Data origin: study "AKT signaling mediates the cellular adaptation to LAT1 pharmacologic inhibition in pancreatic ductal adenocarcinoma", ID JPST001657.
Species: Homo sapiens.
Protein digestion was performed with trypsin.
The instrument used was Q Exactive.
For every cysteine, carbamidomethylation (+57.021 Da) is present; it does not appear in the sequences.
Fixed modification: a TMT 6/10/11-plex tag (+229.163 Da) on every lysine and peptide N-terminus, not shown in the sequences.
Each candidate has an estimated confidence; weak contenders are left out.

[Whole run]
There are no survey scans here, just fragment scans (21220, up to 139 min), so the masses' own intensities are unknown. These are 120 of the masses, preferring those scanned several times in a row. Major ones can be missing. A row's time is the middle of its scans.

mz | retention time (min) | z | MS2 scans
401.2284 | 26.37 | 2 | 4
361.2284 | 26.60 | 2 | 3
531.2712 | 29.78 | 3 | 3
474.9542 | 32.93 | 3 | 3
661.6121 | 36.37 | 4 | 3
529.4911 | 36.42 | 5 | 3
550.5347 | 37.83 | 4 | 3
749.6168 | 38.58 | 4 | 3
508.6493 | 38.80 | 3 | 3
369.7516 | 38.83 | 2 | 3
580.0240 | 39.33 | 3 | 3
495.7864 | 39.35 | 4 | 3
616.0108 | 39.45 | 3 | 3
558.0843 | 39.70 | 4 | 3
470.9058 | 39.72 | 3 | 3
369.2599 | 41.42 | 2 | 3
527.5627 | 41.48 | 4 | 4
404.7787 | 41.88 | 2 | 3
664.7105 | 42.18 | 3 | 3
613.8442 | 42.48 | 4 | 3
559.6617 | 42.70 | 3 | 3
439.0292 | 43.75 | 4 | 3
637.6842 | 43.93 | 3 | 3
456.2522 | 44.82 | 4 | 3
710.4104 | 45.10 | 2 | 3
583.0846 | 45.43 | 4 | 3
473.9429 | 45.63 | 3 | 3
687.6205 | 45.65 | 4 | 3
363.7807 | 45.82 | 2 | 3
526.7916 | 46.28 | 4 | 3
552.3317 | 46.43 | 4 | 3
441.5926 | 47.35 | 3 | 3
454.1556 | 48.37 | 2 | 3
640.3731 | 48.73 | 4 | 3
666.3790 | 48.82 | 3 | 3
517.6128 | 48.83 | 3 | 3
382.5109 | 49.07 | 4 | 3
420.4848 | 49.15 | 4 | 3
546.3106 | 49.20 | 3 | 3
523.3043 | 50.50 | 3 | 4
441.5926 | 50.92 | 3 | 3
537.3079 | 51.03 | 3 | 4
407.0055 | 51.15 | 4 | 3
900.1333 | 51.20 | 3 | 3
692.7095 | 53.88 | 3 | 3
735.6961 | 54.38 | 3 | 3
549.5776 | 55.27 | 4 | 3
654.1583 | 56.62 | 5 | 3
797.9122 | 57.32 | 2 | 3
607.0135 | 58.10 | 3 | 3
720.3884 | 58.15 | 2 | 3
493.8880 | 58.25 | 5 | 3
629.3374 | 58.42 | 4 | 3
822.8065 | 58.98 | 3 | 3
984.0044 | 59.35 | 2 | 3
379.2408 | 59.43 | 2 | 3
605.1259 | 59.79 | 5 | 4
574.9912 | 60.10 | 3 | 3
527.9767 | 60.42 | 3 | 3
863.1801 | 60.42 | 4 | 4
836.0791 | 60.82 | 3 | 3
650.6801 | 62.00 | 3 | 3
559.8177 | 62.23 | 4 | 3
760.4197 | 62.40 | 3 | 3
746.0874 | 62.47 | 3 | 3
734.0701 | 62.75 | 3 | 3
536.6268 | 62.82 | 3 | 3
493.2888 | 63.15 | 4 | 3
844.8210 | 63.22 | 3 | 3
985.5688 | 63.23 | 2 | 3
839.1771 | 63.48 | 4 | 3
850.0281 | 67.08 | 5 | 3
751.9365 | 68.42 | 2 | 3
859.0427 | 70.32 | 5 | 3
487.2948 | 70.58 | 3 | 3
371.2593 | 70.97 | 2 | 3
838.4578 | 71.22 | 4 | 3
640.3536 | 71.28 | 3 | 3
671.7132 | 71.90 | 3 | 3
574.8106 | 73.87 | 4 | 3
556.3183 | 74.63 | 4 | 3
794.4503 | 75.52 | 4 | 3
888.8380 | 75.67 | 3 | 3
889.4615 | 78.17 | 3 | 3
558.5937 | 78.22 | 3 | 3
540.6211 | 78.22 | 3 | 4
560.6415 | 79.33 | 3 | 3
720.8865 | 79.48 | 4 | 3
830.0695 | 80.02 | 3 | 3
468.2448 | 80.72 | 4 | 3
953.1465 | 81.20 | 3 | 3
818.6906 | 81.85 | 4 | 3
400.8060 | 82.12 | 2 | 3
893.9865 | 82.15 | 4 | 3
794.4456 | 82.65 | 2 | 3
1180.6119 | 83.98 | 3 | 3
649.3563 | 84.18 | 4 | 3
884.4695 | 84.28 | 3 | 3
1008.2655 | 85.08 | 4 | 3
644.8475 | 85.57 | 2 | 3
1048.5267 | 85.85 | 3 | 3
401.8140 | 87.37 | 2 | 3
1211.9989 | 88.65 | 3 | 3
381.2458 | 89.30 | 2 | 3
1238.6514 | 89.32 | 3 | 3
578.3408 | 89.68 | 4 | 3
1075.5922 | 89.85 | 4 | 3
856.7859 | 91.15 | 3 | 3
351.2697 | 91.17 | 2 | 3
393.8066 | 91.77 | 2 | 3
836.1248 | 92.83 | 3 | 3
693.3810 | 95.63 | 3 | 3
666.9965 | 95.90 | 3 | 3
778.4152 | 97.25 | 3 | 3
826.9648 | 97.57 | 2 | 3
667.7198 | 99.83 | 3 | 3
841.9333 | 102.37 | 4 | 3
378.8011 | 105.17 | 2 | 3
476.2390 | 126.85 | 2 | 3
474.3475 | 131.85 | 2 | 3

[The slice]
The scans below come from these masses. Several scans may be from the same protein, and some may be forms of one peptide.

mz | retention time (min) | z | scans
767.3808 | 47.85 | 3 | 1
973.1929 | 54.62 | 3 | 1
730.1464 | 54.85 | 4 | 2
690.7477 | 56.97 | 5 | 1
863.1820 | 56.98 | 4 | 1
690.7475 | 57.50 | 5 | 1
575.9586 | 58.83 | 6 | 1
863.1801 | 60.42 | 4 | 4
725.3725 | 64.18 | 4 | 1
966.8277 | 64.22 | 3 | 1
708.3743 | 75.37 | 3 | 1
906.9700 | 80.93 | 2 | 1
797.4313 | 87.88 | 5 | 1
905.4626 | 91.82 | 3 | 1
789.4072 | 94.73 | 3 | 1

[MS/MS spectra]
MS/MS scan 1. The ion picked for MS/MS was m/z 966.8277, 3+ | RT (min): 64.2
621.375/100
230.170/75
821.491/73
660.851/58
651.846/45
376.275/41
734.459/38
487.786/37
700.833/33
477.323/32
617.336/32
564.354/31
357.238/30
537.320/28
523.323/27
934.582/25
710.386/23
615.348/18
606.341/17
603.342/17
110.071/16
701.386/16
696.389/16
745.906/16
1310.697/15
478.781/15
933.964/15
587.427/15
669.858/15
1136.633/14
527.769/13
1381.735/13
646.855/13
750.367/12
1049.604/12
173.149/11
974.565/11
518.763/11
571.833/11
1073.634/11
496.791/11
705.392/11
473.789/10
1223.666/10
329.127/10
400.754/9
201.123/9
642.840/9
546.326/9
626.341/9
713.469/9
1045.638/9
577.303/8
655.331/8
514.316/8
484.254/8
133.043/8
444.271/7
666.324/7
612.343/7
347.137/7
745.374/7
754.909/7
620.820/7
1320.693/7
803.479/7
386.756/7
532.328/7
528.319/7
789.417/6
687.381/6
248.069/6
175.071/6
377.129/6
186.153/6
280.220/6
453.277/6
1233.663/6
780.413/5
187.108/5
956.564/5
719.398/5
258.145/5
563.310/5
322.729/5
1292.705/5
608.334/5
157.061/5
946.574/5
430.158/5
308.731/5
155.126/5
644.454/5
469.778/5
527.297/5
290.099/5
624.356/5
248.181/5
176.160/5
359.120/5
Ion assignments:
- y1+, 376.275
- y2+, 477.323
- y3+, 564.354
- y4+, 621.375
- y5+, 734.459
- y6+, 821.491
- y7+, 934.582
- y8+, 1049.604
- y9+, 1136.633
- y10+, 1223.666
- y11+, 1310.697
- y12+, 1381.735
- b1+, 587.427
- b2+, 644.454
- b2++, 322.729
- b8++, 666.324
- y6-H2O+, 803.479
- b3-H3PO4+, 713.469
- b3-H3PO4++, 357.238
- b4-H3PO4++, 400.754
- b5-H3PO4++, 444.271
- b5-H2O++, 484.254
- b6-H3PO4+, 974.565
- b6-H3PO4++, 487.786
- b6-H2O++, 527.769
- b7-H3PO4+, 1073.634
- b7-H3PO4++, 537.320
- b7-H2O++, 577.303
- b8-H3PO4+, 1233.663
- b8-H3PO4++, 617.336
- b9-H3PO4+, 1320.693
- b9-H3PO4++, 660.851
- b9-H2O++, 700.833
- b10-H3PO4++, 710.386
- b10-H2O++, 750.367
- b11-H3PO4++, 745.906
- b12-H3PO4++, 789.417
- b15-H3PO4++, 933.964
- int SS-H2O, 157.061
- int SS, 175.071
- int SV, 187.108
- int IS, 201.123
- int CS, 248.069
- int SVA, 258.145
- int SSD, 290.099
- int SVC-H2O, 329.127
- int SVC, 347.137
- int SSSD, 377.129
- imm(C(cam)), 133.043
- intact tag, 230.170
Best match: KGS(ph)SSSVCSVASSSDISLGSTK [90%]; KGSS(ph)SSVCSVASSSDISLGSTK [5%]
The doubt is over which residue is modified.

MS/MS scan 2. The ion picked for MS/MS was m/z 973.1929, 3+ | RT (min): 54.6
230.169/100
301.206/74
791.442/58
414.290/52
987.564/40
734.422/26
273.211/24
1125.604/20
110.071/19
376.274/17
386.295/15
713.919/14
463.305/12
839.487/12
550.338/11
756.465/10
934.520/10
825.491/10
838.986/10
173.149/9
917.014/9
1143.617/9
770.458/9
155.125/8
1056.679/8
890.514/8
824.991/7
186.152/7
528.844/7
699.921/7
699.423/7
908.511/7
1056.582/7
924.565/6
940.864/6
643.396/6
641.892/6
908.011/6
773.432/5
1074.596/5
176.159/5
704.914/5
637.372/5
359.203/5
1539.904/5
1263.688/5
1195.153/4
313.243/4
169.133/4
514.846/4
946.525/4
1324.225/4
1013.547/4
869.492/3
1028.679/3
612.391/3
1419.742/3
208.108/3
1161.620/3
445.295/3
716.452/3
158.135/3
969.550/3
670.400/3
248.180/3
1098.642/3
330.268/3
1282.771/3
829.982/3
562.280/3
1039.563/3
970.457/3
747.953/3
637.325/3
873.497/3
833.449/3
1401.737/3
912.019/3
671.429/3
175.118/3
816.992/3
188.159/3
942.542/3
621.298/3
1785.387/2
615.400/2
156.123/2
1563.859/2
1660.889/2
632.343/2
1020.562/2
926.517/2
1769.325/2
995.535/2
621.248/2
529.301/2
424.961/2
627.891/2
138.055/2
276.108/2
Ion assignments:
- y1+, 376.274
- y2+, 463.305
- y3+, 550.338
- y4+, 637.372
- y5+, 734.422
- y6+, 791.442
- y7+, 890.514
- y8+, 987.564
- y9+, 1074.596
- y10++, 621.298
- b1+, 301.206
- b2+, 414.290
- b4+, 612.391
- b5+, 699.423
- b6+, 1056.679
- b6++, 528.844
- b8+, 1282.771
- b8++, 641.892
- b9++, 670.400
- b10++, 713.919
- b11+, 1539.904
- b11++, 770.458
- b12++, 838.986
- y2-H2O+, 445.295
- y5-NH3++, 359.203
- y6-H2O+, 773.432
- y8-H2O+, 969.550
- y9-H2O+, 1056.582
- y10-H3PO4+, 1143.617
- b10-H2O++, 704.914
- b12-H2O++, 829.982
- b14-H3PO4++, 917.014
- a1+, 273.211
- a2+, 386.295
- a5+, 671.429
- a6+, 1028.679
- int PTSK, 643.396
- int PTSKPE, 869.492
- imm(H), 110.071
- intact tag, 230.169
- b12++ M+1, 839.487
Best match: ALPTSKPEGSLHS(ph)SPVGPSSSK [70%]; ALPTSKPEGSLHSS(ph)PVGPSSSK [25%]
The doubt is over which residue is modified.

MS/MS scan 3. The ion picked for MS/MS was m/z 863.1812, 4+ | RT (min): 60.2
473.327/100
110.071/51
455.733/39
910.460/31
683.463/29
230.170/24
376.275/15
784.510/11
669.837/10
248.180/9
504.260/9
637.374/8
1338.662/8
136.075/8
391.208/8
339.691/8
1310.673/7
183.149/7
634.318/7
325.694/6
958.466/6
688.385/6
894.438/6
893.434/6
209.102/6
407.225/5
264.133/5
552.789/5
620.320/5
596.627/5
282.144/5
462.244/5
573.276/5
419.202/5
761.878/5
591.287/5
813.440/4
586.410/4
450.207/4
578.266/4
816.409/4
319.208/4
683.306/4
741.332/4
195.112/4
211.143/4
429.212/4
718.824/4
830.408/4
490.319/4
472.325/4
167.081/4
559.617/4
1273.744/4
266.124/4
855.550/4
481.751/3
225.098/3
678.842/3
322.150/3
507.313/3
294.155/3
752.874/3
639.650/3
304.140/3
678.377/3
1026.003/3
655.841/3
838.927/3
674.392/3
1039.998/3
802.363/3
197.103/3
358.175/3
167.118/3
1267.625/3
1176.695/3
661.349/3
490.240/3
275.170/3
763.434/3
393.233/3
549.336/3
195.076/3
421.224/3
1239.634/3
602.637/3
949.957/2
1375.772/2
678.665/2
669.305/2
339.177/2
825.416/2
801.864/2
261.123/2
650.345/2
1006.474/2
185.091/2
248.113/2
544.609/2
Ion assignments:
- y1+, 376.275
- y2+, 473.327
- y3+, 586.410
- y4+, 683.463
- y5+, 784.510
- y6+, 855.550
- y9+, 1176.695
- y10+, 1273.744
- y10++, 637.374
- b1+, 393.233
- b2+, 549.336
- b2++, 275.170
- b3+, 678.377
- b3++, 339.691
- b4++, 421.224
- b8++, 683.306
- b9++, 718.824
- b3-NH3+, 661.349
- b5-H3PO4+, 910.460
- b5-H3PO4++, 455.733
- b6-H3PO4++, 504.260
- b7-H3PO4++, 552.789
- b8-H3PO4+, 1267.625
- b8-H3PO4++, 634.318
- b9-H3PO4+, 1338.662
- b9-H3PO4++, 669.837
- b11-H3PO4++, 761.878
- b11-H2O++, 801.864
- b12-H3PO4++, 830.408
- b13-H3PO4++, 894.438
- b14-H3PO4++, 958.466
- b15-H3PO4++, 1039.998
- int PS-H2O, 167.081
- int PP-CO, 167.118
- int PL-CO, 183.149
- int PS, 185.091
- int PP, 195.112
- int SH-CO, 197.103
- int HA, 209.102
- int PL, 211.143
- int SH, 225.098
- int PY, 261.123
- int PPS-H2O, 264.133
- int HQ, 266.124
- int PPS, 282.144
- int PSH-H2O, 304.140
- int PSH, 322.150
- int PPY, 358.175
- int PPSH, 419.202
- int PPYA, 429.212
- int PSHQ, 450.207
- int PPSHA, 490.240
- int PSHQQ, 578.266
- int PPSHAT, 591.287
- int PSHQQY, 741.332
- imm(H), 110.071
- imm(Y), 136.075
- intact tag, 230.170
- b11-H2O++ M+1, 802.363
Best match: YREYS(ph)PPYAPSHQQYPPSHATPLPK [99%]

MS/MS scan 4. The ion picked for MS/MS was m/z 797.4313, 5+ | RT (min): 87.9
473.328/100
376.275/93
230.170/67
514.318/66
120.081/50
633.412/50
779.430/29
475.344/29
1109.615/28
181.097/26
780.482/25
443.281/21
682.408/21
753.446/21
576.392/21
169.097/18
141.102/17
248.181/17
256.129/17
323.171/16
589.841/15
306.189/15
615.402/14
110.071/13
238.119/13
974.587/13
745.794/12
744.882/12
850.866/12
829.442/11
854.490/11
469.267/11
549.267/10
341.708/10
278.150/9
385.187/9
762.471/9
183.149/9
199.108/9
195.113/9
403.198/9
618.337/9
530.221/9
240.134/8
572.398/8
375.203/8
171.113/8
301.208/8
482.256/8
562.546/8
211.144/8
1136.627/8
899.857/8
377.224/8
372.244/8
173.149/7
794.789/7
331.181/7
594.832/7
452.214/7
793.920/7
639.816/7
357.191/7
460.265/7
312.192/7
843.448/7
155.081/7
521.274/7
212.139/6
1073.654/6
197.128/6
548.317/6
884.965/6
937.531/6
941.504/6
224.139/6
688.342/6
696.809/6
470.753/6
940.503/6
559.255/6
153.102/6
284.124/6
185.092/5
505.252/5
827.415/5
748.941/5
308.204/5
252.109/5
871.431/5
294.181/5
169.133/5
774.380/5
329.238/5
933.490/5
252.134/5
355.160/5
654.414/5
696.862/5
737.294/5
Ion assignments:
- y1+, 376.275
- y2+, 475.344
- y3+, 576.392
- y4+, 633.412
- y5+, 780.482
- b1+, 301.208
- b2+, 372.244
- b3+, 443.281
- b4+, 514.318
- b6+, 682.408
- b7+, 753.446
- b8+, 854.490
- y4-H2O+, 615.402
- y4-H2O++, 308.204
- y5-H2O+, 762.471
- y8-H2O+, 1073.654
- b9-H3PO4+, 937.531
- b11-H3PO4+, 1109.615
- a6+, 654.414
- int AAP, 240.134
- int PEG, 284.124
- int PVP, 294.181
- int PTL, 312.192
- int PPQ, 323.171
- int PEGA, 355.160
- int PPEGA, 452.214
- int PGVHN, 505.252
- int PPPEGA, 549.267
- int PGVHNL, 618.337
- imm(H), 110.071
- imm(F), 120.081
- intact tag, 230.170
Best match: AAAAPAATT(ph)ATPPPEGAPPQPGVHNLPVPTLFGTVK selected as M+1 [40%]; AAAAPAATTAT(ph)PPPEGAPPQPGVHNLPVPTLFGTVK selected as M+1 [40%]; AAAAPAAT(ph)TATPPPEGAPPQPGVHNLPVPTLFGTVK selected as M+1 [5%]; another sequence or form [15%]
The doubt is over which residue is modified.

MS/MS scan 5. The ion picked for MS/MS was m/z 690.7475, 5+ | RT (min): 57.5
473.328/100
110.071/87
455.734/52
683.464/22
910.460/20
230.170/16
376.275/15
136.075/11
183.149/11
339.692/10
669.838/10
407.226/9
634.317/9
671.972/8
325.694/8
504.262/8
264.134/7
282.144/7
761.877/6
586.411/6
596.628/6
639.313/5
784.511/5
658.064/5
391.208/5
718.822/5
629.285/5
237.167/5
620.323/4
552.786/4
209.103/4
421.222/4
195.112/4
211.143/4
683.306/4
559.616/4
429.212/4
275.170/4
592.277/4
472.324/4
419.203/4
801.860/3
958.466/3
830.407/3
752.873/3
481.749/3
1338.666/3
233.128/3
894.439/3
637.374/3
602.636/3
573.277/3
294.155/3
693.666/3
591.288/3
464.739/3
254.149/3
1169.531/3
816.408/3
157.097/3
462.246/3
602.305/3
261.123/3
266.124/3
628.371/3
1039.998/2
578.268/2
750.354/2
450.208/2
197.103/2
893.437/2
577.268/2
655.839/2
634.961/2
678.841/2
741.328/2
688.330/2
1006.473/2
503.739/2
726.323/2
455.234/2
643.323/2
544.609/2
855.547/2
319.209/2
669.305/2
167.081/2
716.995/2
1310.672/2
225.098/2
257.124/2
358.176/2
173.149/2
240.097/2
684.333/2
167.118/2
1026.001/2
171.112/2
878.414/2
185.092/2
Same neutral mass as scan 3, at another charge, but 3 min earlier. Recurring here: scan 3's b9++, y1+, y2+, y3+, y4+, y5+, y6+ and y10++.
Ion assignments:
- y1+, 376.275
- y2+, 473.328
- y2++, 237.167
- y3+, 586.411
- y4+, 683.464
- y5+, 784.511
- y6+, 855.547
- y10++, 637.374
- b2++, 275.170
- b3++, 339.692
- b4++, 421.222
- b8++, 683.306
- b9++, 718.822
- b13+++, 629.285
- b14+++, 671.972
- b15+++, 726.323
- y10-H2O++, 628.371
- b5-H3PO4+, 910.460
- b5-H3PO4++, 455.734
- b6-H3PO4++, 504.262
- b7-H3PO4++, 552.786
- b8-H3PO4++, 634.317
- b9-H3PO4+, 1338.666
- b9-H3PO4++, 669.838
- b11-H3PO4++, 761.877
- b11-H2O++, 801.860
- b12-H3PO4++, 830.407
- b13-H3PO4++, 894.439
- b14-H3PO4++, 958.466
- b15-H3PO4++, 1039.998
- int PS-CO, 157.097
- int PS-H2O, 167.081
- int PP-CO, 167.118
- int PL-CO, 183.149
- int PS, 185.092
- int PP, 195.112
- int SH-CO, 197.103
- int HA, 209.103
- int PL, 211.143
- int SH, 225.098
- int PY-CO, 233.128
- int QQ, 257.124
- int PY, 261.123
- int PPS-H2O, 264.134
- int HQ, 266.124
- int PPS, 282.144
- int PPY, 358.176
- int PPSH, 419.203
- int PPYA, 429.212
- int PSHQ, 450.208
- int PSHQQ, 578.268
- int PPSHAT, 591.288
- int PSHQQY, 741.328
- imm(H), 110.071
- imm(Y), 136.075
- intact tag, 230.170
Best match: YREYS(ph)PPYAPSHQQYPPSHATPLPK [99%]

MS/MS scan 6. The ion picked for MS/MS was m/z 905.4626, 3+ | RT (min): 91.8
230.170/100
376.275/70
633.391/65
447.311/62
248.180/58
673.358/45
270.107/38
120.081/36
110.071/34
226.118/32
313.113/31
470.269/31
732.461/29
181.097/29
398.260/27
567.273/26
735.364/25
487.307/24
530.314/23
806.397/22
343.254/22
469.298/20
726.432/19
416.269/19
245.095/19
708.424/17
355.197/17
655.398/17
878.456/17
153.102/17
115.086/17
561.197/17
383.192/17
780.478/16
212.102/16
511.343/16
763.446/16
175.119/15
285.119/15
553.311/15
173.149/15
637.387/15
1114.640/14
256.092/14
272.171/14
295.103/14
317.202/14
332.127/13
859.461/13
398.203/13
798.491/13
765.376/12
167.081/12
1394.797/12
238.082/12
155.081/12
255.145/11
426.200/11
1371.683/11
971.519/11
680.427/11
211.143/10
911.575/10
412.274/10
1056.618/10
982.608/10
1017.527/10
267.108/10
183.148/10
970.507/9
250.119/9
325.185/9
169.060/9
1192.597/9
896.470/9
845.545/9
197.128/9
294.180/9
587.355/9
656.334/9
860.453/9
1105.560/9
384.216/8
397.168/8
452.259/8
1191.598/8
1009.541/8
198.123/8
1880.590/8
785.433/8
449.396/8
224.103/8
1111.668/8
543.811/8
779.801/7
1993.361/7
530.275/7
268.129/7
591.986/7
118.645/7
Ion assignments:
- y1+, 175.119
- y6+, 673.358
- y8+, 859.461
- y10+, 1017.527
- y12+, 1191.598
- b1+, 343.254
- b6+, 896.470
- b7+, 1009.541
- y6-NH3+, 656.334
- y14-CH4SO+, 1371.683
- b2-H3PO4+, 412.274
- b3-H3PO4+, 511.343
- b5-H2O+, 765.376
- b6-H3PO4+, 798.491
- b6-H2O+, 878.456
- b7-H3PO4+, 911.575
- b8-H3PO4+, 982.608
- intact tag, 230.170
- y12+ M+1, 1192.597
Best match: LS(ph)VSSLLAAGAPM(ox)SSSASVPNLSSR [80%]; LSVS(ph)SLLAAGAPM(ox)SSSASVPNLSSR [5%]
The doubt is over which residue is modified.

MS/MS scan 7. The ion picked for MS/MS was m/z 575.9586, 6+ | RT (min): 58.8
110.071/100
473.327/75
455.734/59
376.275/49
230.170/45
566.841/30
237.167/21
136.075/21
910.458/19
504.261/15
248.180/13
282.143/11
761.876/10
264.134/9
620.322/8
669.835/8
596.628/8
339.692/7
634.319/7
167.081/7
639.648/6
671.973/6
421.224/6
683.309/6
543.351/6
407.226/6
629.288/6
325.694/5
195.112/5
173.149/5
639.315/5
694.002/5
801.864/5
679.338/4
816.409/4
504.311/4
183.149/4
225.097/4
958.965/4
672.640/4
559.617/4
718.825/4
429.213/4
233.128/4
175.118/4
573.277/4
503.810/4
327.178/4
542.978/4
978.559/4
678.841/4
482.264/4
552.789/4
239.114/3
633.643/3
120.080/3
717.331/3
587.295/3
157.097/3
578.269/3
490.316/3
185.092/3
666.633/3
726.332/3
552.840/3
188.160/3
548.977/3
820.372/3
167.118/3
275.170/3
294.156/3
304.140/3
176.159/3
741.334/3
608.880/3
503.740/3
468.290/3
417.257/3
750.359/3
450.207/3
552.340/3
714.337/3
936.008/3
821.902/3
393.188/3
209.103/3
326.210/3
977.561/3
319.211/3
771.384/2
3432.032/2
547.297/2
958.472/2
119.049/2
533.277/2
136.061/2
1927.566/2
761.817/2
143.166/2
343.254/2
Ion assignments:
- y1+, 376.275
- y2+, 473.327
- y2++, 237.167
- b2++, 275.170
- b3++, 339.692
- b4++, 421.224
- b8++, 683.309
- b9++, 718.825
- b13+++, 629.288
- b14+++, 671.973
- b15+++, 726.332
- b5-H3PO4+, 910.458
- b5-H3PO4++, 455.734
- b6-H3PO4++, 504.261
- b7-H3PO4++, 552.789
- b8-H3PO4++, 634.319
- b9-H3PO4++, 669.835
- b11-H3PO4++, 761.876
- b11-H2O++, 801.864
- b14-H3PO4++, 958.472
- int PS-CO, 157.097
- int PS-H2O, 167.081
- int PP-CO, 167.118
- int PS, 185.092
- int PP, 195.112
- int HA, 209.103
- int SH, 225.097
- int PPS-H2O, 264.134
- int PPS, 282.143
- int APSH, 393.188
- int PPYA, 429.213
- int PSHQ, 450.207
- int PSHQQ, 578.269
- int PSHQQY, 741.334
- imm(H), 110.071
- imm(Y), 136.075
- intact tag, 230.170
Best match: YREYS(ph)PPYAPSHQQYPPSHATPLPK selected as M+1 [95%]

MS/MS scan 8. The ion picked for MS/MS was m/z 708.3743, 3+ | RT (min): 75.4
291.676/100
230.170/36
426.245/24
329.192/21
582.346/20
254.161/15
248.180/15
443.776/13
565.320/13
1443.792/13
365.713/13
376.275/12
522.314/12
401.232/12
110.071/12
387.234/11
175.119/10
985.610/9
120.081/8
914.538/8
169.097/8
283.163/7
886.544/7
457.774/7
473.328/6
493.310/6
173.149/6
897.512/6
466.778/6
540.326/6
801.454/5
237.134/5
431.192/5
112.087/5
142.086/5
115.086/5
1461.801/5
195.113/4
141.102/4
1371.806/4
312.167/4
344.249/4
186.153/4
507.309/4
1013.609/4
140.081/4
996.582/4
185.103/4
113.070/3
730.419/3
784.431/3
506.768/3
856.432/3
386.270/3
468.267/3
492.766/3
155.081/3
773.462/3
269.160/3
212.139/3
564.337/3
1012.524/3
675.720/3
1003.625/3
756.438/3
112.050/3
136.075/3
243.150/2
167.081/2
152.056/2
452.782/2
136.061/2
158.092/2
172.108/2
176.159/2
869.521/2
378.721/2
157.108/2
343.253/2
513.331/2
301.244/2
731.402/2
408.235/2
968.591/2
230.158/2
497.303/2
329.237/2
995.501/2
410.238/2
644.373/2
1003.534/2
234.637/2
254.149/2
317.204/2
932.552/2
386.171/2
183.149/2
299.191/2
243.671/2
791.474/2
Ion assignments:
- y1+, 175.119
- y3+, 329.192
- y4++, 243.150
- y5+, 582.346
- y5++, 291.676
- b1+, 386.270
- b6+, 1012.524
- y1-H2O+, 157.108
- y1-NH3+, 158.092
- y3-NH3+, 312.167
- y4-NH3+, 468.267
- y4-NH3++, 234.637
- y5-NH3+, 565.320
- y5-NH3++, 283.163
- b2-NH3+, 497.303
- b3-NH3+, 644.373
- b4-H3PO4+, 730.419
- b4-H3PO4++, 365.713
- b5-H3PO4+, 801.454
- b5-H3PO4++, 401.232
- b6-H3PO4+, 914.538
- b6-H3PO4++, 457.774
- b7-H3PO4+, 1013.609
- b7-H3PO4++, 507.309
- b11-H3PO4+, 1443.792
- prec-H3PO4+++, 675.720
- int PA-CO, 141.102
- int PG, 155.081
- int PA, 169.097
- int PR, 254.161
- int PRPG, 408.235
- int PAFD, 431.192
- imm(R-NH3), 112.087
- imm(F), 120.081
- intact tag, 230.170
Best match: RQFS(ph)ALVPAFDPRPGR [99%]

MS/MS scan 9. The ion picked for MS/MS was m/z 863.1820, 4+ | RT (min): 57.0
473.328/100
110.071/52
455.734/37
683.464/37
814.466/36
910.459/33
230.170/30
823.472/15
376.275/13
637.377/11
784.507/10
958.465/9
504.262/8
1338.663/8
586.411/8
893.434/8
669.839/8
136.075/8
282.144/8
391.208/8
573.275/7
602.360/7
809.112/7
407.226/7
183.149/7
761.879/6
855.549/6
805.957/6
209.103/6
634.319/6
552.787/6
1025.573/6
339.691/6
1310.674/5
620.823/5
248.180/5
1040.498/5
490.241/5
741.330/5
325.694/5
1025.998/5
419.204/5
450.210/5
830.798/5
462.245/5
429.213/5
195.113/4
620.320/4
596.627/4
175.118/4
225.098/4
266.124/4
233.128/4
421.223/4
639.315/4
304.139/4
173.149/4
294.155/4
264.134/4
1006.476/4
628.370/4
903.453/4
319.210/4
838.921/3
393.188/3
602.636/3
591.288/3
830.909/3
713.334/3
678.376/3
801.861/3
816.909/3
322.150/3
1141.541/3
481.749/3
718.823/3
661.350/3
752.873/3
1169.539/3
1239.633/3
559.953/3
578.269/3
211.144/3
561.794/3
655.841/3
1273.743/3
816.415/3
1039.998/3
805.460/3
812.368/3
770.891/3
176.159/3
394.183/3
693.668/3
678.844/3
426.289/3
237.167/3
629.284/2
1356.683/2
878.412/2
The same neutral mass as scan 5, in a different charge state. Shared peaks include that scan's y1+, y2+, y2++, y3+, y4+, y5+, y6+ and y10++.
Ion assignments:
- y1+, 376.275
- y2+, 473.328
- y2++, 237.167
- y3+, 586.411
- y4+, 683.464
- y5+, 784.507
- y6+, 855.549
- y10+, 1273.743
- y10++, 637.377
- b3+, 678.376
- b3++, 339.691
- b4++, 421.223
- b9++, 718.823
- b13+++, 629.284
- y10-H2O++, 628.370
- b3-NH3+, 661.350
- b5-H3PO4+, 910.459
- b5-H3PO4++, 455.734
- b6-H3PO4++, 504.262
- b7-H3PO4++, 552.787
- b8-H3PO4++, 634.319
- b9-H3PO4+, 1338.663
- b9-H3PO4++, 669.839
- b11-H3PO4++, 761.879
- b11-H2O++, 801.861
- b14-H3PO4++, 958.465
- b15-H3PO4++, 1039.998
- int PL-CO, 183.149
- int PP, 195.113
- int HA, 209.103
- int PL, 211.144
- int SH, 225.098
- int PPS-H2O, 264.134
- int HQ, 266.124
- int PPS, 282.144
- int PSH-H2O, 304.139
- int PSH, 322.150
- int APSH, 393.188
- int HQQ, 394.183
- int PPSH, 419.204
- int PPYA, 429.213
- int PSHQ, 450.210
- int PPSHA, 490.241
- int PSHQQ, 578.269
- int PPSHAT, 591.288
- int PSHQQY, 741.330
- imm(H), 110.071
- imm(Y), 136.075
- intact tag, 230.170
- b15-H3PO4++ M+1, 1040.498
Best match: YREYS(ph)PPYAPSHQQYPPSHATPLPK [99%]

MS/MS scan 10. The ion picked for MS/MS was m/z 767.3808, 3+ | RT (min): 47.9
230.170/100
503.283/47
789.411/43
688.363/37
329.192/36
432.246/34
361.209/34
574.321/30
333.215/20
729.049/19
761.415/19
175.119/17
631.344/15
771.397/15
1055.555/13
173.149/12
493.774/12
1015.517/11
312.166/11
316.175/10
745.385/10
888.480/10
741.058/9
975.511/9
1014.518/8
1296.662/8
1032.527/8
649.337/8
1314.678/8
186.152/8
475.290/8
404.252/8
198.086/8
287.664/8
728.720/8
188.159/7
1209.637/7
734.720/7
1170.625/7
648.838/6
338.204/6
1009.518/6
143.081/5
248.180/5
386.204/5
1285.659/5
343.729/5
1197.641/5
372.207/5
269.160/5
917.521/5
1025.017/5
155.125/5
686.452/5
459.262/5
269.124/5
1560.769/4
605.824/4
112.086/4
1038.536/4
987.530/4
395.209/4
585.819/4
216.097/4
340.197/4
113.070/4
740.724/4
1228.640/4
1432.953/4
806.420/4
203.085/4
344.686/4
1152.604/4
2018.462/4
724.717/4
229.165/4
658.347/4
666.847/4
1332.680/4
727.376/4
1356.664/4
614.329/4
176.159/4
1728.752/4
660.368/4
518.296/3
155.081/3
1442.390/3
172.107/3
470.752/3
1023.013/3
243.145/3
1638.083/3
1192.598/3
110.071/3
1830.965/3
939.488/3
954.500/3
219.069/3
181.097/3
Ion assignments:
- y1+, 175.119
- y3+, 329.192
- y4+, 686.452
- y4++, 343.729
- y6+, 917.521
- y6++, 459.262
- b1+, 361.209
- b2+, 432.246
- b3+, 503.283
- b4+, 574.321
- b5+, 631.344
- b6+, 688.363
- b7+, 789.411
- b8+, 888.480
- b9+, 975.511
- b10+, 1032.527
- y3-NH3+, 312.166
- y7-H3PO4++, 493.774
- y9-H3PO4+, 1170.625
- y9-H3PO4++, 585.819
- y10-H3PO4++, 614.329
- y11-H3PO4+, 1314.678
- b7-H2O+, 771.397
- b10-H2O+, 1014.518
- b14-H3PO4+, 1356.664
- a1+, 333.215
- a2+, 404.252
- a3+, 475.290
- a6+, 660.368
- a7+, 761.415
- prec-H3PO4+++, 734.720
- int AA, 143.081
- int GP, 155.081
- int GGT-H2O, 198.086
- int GGT, 216.097
- int CK, 518.296
- imm(R-NH3), 112.086
- intact tag, 230.170
Best match: MAAAGGTVSGPSS(ph)ACKPGR [85%]; MAAAGGTVSGPS(ph)SACKPGR [10%]
The doubt is over which residue is modified.

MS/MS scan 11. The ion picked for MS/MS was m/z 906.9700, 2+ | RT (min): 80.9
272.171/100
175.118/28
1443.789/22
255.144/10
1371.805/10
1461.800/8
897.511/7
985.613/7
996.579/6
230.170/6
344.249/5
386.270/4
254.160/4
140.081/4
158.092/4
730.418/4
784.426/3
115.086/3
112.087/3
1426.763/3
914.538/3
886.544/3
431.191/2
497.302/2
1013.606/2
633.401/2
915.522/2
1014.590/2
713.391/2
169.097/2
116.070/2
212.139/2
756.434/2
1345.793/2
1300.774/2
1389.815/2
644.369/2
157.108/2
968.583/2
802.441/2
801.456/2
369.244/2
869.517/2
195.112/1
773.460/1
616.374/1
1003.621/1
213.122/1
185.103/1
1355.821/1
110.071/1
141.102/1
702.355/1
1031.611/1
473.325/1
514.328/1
Against scan 8, this peptide measures about 310.18 Da lighter. Recurring here: scan 8's b1+ and y1+. Moved by the same mass: that scan's y5+ to 272.171 (y2+ here).
Ion assignments:
- y1+, 175.118
- y2+, 272.171
- y6+, 702.355
- b1+, 386.270
- b2+, 514.328
- y1-H2O+, 157.108
- y1-NH3+, 158.092
- y2-H2O+, 254.160
- y2-NH3+, 255.144
- b2-NH3+, 497.302
- b3-NH3+, 644.369
- b4-H3PO4+, 730.418
- b5-H3PO4+, 801.456
- b6-H3PO4+, 914.538
- b7-H3PO4+, 1013.606
- b11-H3PO4+, 1443.789
- a3+, 633.401
- int PA-CO, 141.102
- int PA, 169.097
- int PAFD, 431.191
- imm(R-NH3), 112.087
- intact tag, 230.170
Best match: RQFS(ph)ALVPAFDPR [99%]

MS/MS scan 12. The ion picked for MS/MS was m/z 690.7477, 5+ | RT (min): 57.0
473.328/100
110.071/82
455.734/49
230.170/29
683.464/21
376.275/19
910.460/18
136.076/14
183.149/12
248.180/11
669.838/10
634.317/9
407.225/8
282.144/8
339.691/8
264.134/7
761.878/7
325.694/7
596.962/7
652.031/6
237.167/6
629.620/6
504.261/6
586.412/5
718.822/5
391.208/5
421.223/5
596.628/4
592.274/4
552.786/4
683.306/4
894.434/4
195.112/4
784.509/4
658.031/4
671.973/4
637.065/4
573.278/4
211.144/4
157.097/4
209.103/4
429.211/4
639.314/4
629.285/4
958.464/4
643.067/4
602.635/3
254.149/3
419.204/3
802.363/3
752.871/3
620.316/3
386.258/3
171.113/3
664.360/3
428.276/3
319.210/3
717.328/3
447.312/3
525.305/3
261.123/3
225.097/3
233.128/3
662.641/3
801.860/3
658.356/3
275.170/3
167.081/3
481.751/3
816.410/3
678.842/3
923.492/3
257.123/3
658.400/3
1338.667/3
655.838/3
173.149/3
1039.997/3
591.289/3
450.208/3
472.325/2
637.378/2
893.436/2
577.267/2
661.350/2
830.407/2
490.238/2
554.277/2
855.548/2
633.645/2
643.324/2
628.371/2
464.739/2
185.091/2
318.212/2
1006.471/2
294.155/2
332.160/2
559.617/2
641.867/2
The same precursor as scan 5. Recurring here: scan 5's y1+, y2+, y2++, y3+, y4+, y5+, y6+ and y10++.
Ion assignments:
- y1+, 376.275
- y2+, 473.328
- y2++, 237.167
- y3+, 586.412
- y4+, 683.464
- y5+, 784.509
- y6+, 855.548
- y6++, 428.276
- y10++, 637.378
- b2++, 275.170
- b3++, 339.691
- b4++, 421.223
- b8++, 683.306
- b9++, 718.822
- b13+++, 629.285
- b14+++, 671.973
- y10-H2O++, 628.371
- b3-NH3+, 661.350
- b5-H3PO4+, 910.460
- b5-H3PO4++, 455.734
- b6-H3PO4++, 504.261
- b7-H3PO4++, 552.786
- b8-H3PO4++, 634.317
- b9-H3PO4+, 1338.667
- b9-H3PO4++, 669.838
- b11-H3PO4++, 761.878
- b11-H2O++, 801.860
- b12-H3PO4++, 830.407
- b13-H3PO4++, 894.434
- b14-H3PO4++, 958.464
- b15-H3PO4++, 1039.997
- int PS-CO, 157.097
- int PS-H2O, 167.081
- int PL-CO, 183.149
- int PS, 185.091
- int PP, 195.112
- int HA, 209.103
- int PL, 211.144
- int SH, 225.097
- int PY-CO, 233.128
- int QQ, 257.123
- int PY, 261.123
- int PPS-H2O, 264.134
- int PPS, 282.144
- int PYA, 332.160
- int PPSH, 419.204
- int PPYA, 429.211
- int PSHQ, 450.208
- int PPSHA, 490.238
- int PPSHAT, 591.289
- imm(H), 110.071
- imm(Y), 136.076
- intact tag, 230.170
- b13+++ M+1, 629.620
- b11-H2O++ M+1, 802.363
Best match: YREYS(ph)PPYAPSHQQYPPSHATPLPK [99%]

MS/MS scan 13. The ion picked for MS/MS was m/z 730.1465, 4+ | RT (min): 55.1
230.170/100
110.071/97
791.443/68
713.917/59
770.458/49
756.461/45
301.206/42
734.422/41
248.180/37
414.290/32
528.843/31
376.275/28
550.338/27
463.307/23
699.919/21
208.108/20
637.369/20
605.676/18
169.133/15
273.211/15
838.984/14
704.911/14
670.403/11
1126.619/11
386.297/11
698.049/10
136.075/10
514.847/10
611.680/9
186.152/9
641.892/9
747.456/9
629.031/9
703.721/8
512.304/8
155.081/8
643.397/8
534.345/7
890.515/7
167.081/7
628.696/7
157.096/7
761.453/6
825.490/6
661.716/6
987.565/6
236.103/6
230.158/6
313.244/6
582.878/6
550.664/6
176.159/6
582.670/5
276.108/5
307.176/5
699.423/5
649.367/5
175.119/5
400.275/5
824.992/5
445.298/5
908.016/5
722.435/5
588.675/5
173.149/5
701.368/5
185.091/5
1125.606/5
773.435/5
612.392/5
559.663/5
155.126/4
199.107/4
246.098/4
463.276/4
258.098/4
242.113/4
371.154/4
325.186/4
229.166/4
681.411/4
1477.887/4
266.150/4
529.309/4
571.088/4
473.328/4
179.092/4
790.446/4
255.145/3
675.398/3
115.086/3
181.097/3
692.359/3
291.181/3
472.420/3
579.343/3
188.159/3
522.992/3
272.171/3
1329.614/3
Ion assignments:
- y1+, 376.275
- y2+, 463.307
- y3+, 550.338
- y4+, 637.369
- y5+, 734.422
- y6+, 791.443
- y7+, 890.515
- y8+, 987.565
- b1+, 301.206
- b2+, 414.290
- b4+, 612.392
- b5+, 699.423
- b6++, 528.843
- b8++, 641.892
- b9++, 670.403
- b10++, 713.917
- b11++, 770.458
- b12++, 838.984
- b12+++, 559.663
- b13+++, 588.675
- y2-H2O+, 445.298
- y6-H2O+, 773.435
- b5-H2O+, 681.411
- b10-H2O++, 704.911
- b11-H2O++, 761.453
- a1+, 273.211
- a2+, 386.297
- int GP, 155.081
- int VG, 157.096
- int PS-H2O, 167.081
- int PT-H2O, 181.097
- int PS, 185.091
- int PT, 199.107
- int GPS, 242.113
- int PEGS, 371.154
- int PTSK, 643.397
- imm(H), 110.071
- intact tag, 230.170
Best match: ALPTSKPEGSLHSS(ph)PVGPSSSK [75%]; ALPTSKPEGSLHS(ph)SPVGPSSSK [20%]
The doubt is over which residue is modified.

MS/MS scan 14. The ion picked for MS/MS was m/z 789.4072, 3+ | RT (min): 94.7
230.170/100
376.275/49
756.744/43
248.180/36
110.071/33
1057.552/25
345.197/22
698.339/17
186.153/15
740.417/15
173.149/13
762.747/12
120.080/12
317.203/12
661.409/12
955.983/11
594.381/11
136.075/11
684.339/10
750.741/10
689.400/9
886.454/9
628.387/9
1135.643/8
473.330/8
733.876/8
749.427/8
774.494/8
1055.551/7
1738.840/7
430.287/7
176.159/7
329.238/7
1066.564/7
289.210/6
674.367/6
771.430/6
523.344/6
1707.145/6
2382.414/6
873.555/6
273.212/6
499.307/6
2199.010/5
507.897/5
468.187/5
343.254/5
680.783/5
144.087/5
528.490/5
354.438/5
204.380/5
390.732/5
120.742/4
Ion assignments: none
Best match: no peptide assigned

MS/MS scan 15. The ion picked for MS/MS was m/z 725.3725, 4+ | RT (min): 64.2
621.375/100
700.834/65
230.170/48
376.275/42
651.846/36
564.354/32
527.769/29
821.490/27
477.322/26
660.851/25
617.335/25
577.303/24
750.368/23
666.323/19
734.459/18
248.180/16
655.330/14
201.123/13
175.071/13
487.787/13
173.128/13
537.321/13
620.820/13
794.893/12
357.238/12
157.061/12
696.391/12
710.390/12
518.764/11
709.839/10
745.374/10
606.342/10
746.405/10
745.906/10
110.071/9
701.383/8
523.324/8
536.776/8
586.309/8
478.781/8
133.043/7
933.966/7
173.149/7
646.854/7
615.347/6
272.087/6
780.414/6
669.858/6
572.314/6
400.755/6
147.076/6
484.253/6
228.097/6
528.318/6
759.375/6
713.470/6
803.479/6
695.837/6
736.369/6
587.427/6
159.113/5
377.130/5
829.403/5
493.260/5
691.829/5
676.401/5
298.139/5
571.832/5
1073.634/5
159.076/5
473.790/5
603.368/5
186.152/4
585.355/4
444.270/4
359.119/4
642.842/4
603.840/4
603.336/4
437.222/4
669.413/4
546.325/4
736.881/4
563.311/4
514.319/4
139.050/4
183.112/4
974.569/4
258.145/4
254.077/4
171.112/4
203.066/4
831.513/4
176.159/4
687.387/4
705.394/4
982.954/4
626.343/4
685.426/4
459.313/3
Same neutral mass as scan 1, in a different charge state and at about the same time. Recurring here: that scan's b1+, b8++, y1+, y2+, y3+, y4+, y5+ and y6+.
Ion assignments:
- y1+, 376.275
- y2+, 477.322
- y3+, 564.354
- y4+, 621.375
- y5+, 734.459
- y6+, 821.490
- b1+, 587.427
- b5++, 493.260
- b6++, 536.776
- b7++, 586.309
- b8++, 666.323
- b9++, 709.839
- b10++, 759.375
- b11++, 794.893
- b15++, 982.954
- y2-H2O+, 459.313
- y4-H2O+, 603.368
- y6-H2O+, 803.479
- y10-H2O++, 603.336
- y11-H2O++, 646.854
- b3-H3PO4+, 713.470
- b3-H3PO4++, 357.238
- b4-H3PO4++, 400.755
- b5-H3PO4++, 444.270
- b5-H2O++, 484.253
- b6-H3PO4+, 974.569
- b6-H3PO4++, 487.787
- b6-H2O++, 527.769
- b7-H3PO4+, 1073.634
- b7-H3PO4++, 537.321
- b7-H2O++, 577.303
- b8-H3PO4++, 617.335
- b9-H3PO4++, 660.851
- b9-H2O++, 700.834
- b10-H3PO4++, 710.390
- b10-H2O++, 750.368
- b11-H3PO4++, 745.906
- b12-H2O++, 829.403
- b15-H3PO4++, 933.966
- int SS-CO, 147.076
- int SS-H2O, 157.061
- int AS, 159.076
- int VA, 171.112
- int IS-CO, 173.128
- int SS, 175.071
- int IS-H2O, 183.112
- int IS, 201.123
- int SD, 203.066
- int SVA, 258.145
- int SSSD, 377.130
- imm(C(cam)), 133.043
- intact tag, 230.170
- y10-H2O++ M+1, 603.840
- b11-H3PO4++ M+1, 746.405
Best match: KGS(ph)SSSVCSVASSSDISLGSTK [95%]

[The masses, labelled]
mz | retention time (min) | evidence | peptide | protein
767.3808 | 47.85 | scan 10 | MAAAGGTVSGPSS(ph)ACKPGR (site uncertain) | HECTD1
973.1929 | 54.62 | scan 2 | ALPTSKPEGSLHS(ph)SPVGPSSSK (site uncertain) | ZC3H4
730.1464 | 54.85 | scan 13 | ALPTSKPEGSLHSS(ph)PVGPSSSK (site uncertain) | ZC3H4
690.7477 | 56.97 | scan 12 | YREYS(ph)PPYAPSHQQYPPSHATPLPK | ZC3H4
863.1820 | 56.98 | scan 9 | YREYS(ph)PPYAPSHQQYPPSHATPLPK | ZC3H4
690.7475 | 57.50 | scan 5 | YREYS(ph)PPYAPSHQQYPPSHATPLPK | ZC3H4
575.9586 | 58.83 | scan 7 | YREYS(ph)PPYAPSHQQYPPSHATPLPK selected as M+1 | ZC3H4
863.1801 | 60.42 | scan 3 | YREYS(ph)PPYAPSHQQYPPSHATPLPK | ZC3H4
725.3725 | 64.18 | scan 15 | KGS(ph)SSSVCSVASSSDISLGSTK | HECTD1
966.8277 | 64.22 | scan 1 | KGS(ph)SSSVCSVASSSDISLGSTK (site uncertain) | HECTD1
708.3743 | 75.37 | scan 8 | RQFS(ph)ALVPAFDPRPGR | HECTD1
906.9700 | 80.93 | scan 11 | RQFS(ph)ALVPAFDPR | HECTD1
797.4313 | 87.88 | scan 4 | AAAAPAATT(ph)ATPPPEGAPPQPGVHNLPVPTLFGTVK selected as M+1 (site uncertain) | ZC3H4
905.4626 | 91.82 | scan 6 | LS(ph)VSSLLAAGAPM(ox)SSSASVPNLSSR (site uncertain) | HECTD1
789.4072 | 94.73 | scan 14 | unknown | -

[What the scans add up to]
- Scans 1, 6, 8, 10, 11 and 15: 5 peptides of E3 ubiquitin-protein ligase HECTD1 (HECTD1, Q9ULT8). These scans cover residues 240-258, 1382-1403, 1516-1540 and 1769-1784 of its 2610 residues.
- Scans 2, 3, 4, 5, 7, 9, 12 and 13: 3 peptides of Zinc finger CCCH domain-containing protein 4 (ZC3H4, Q9UPT8). These scans cover residues 155-179, 895-916 and 1225-1260 of its 1303 residues.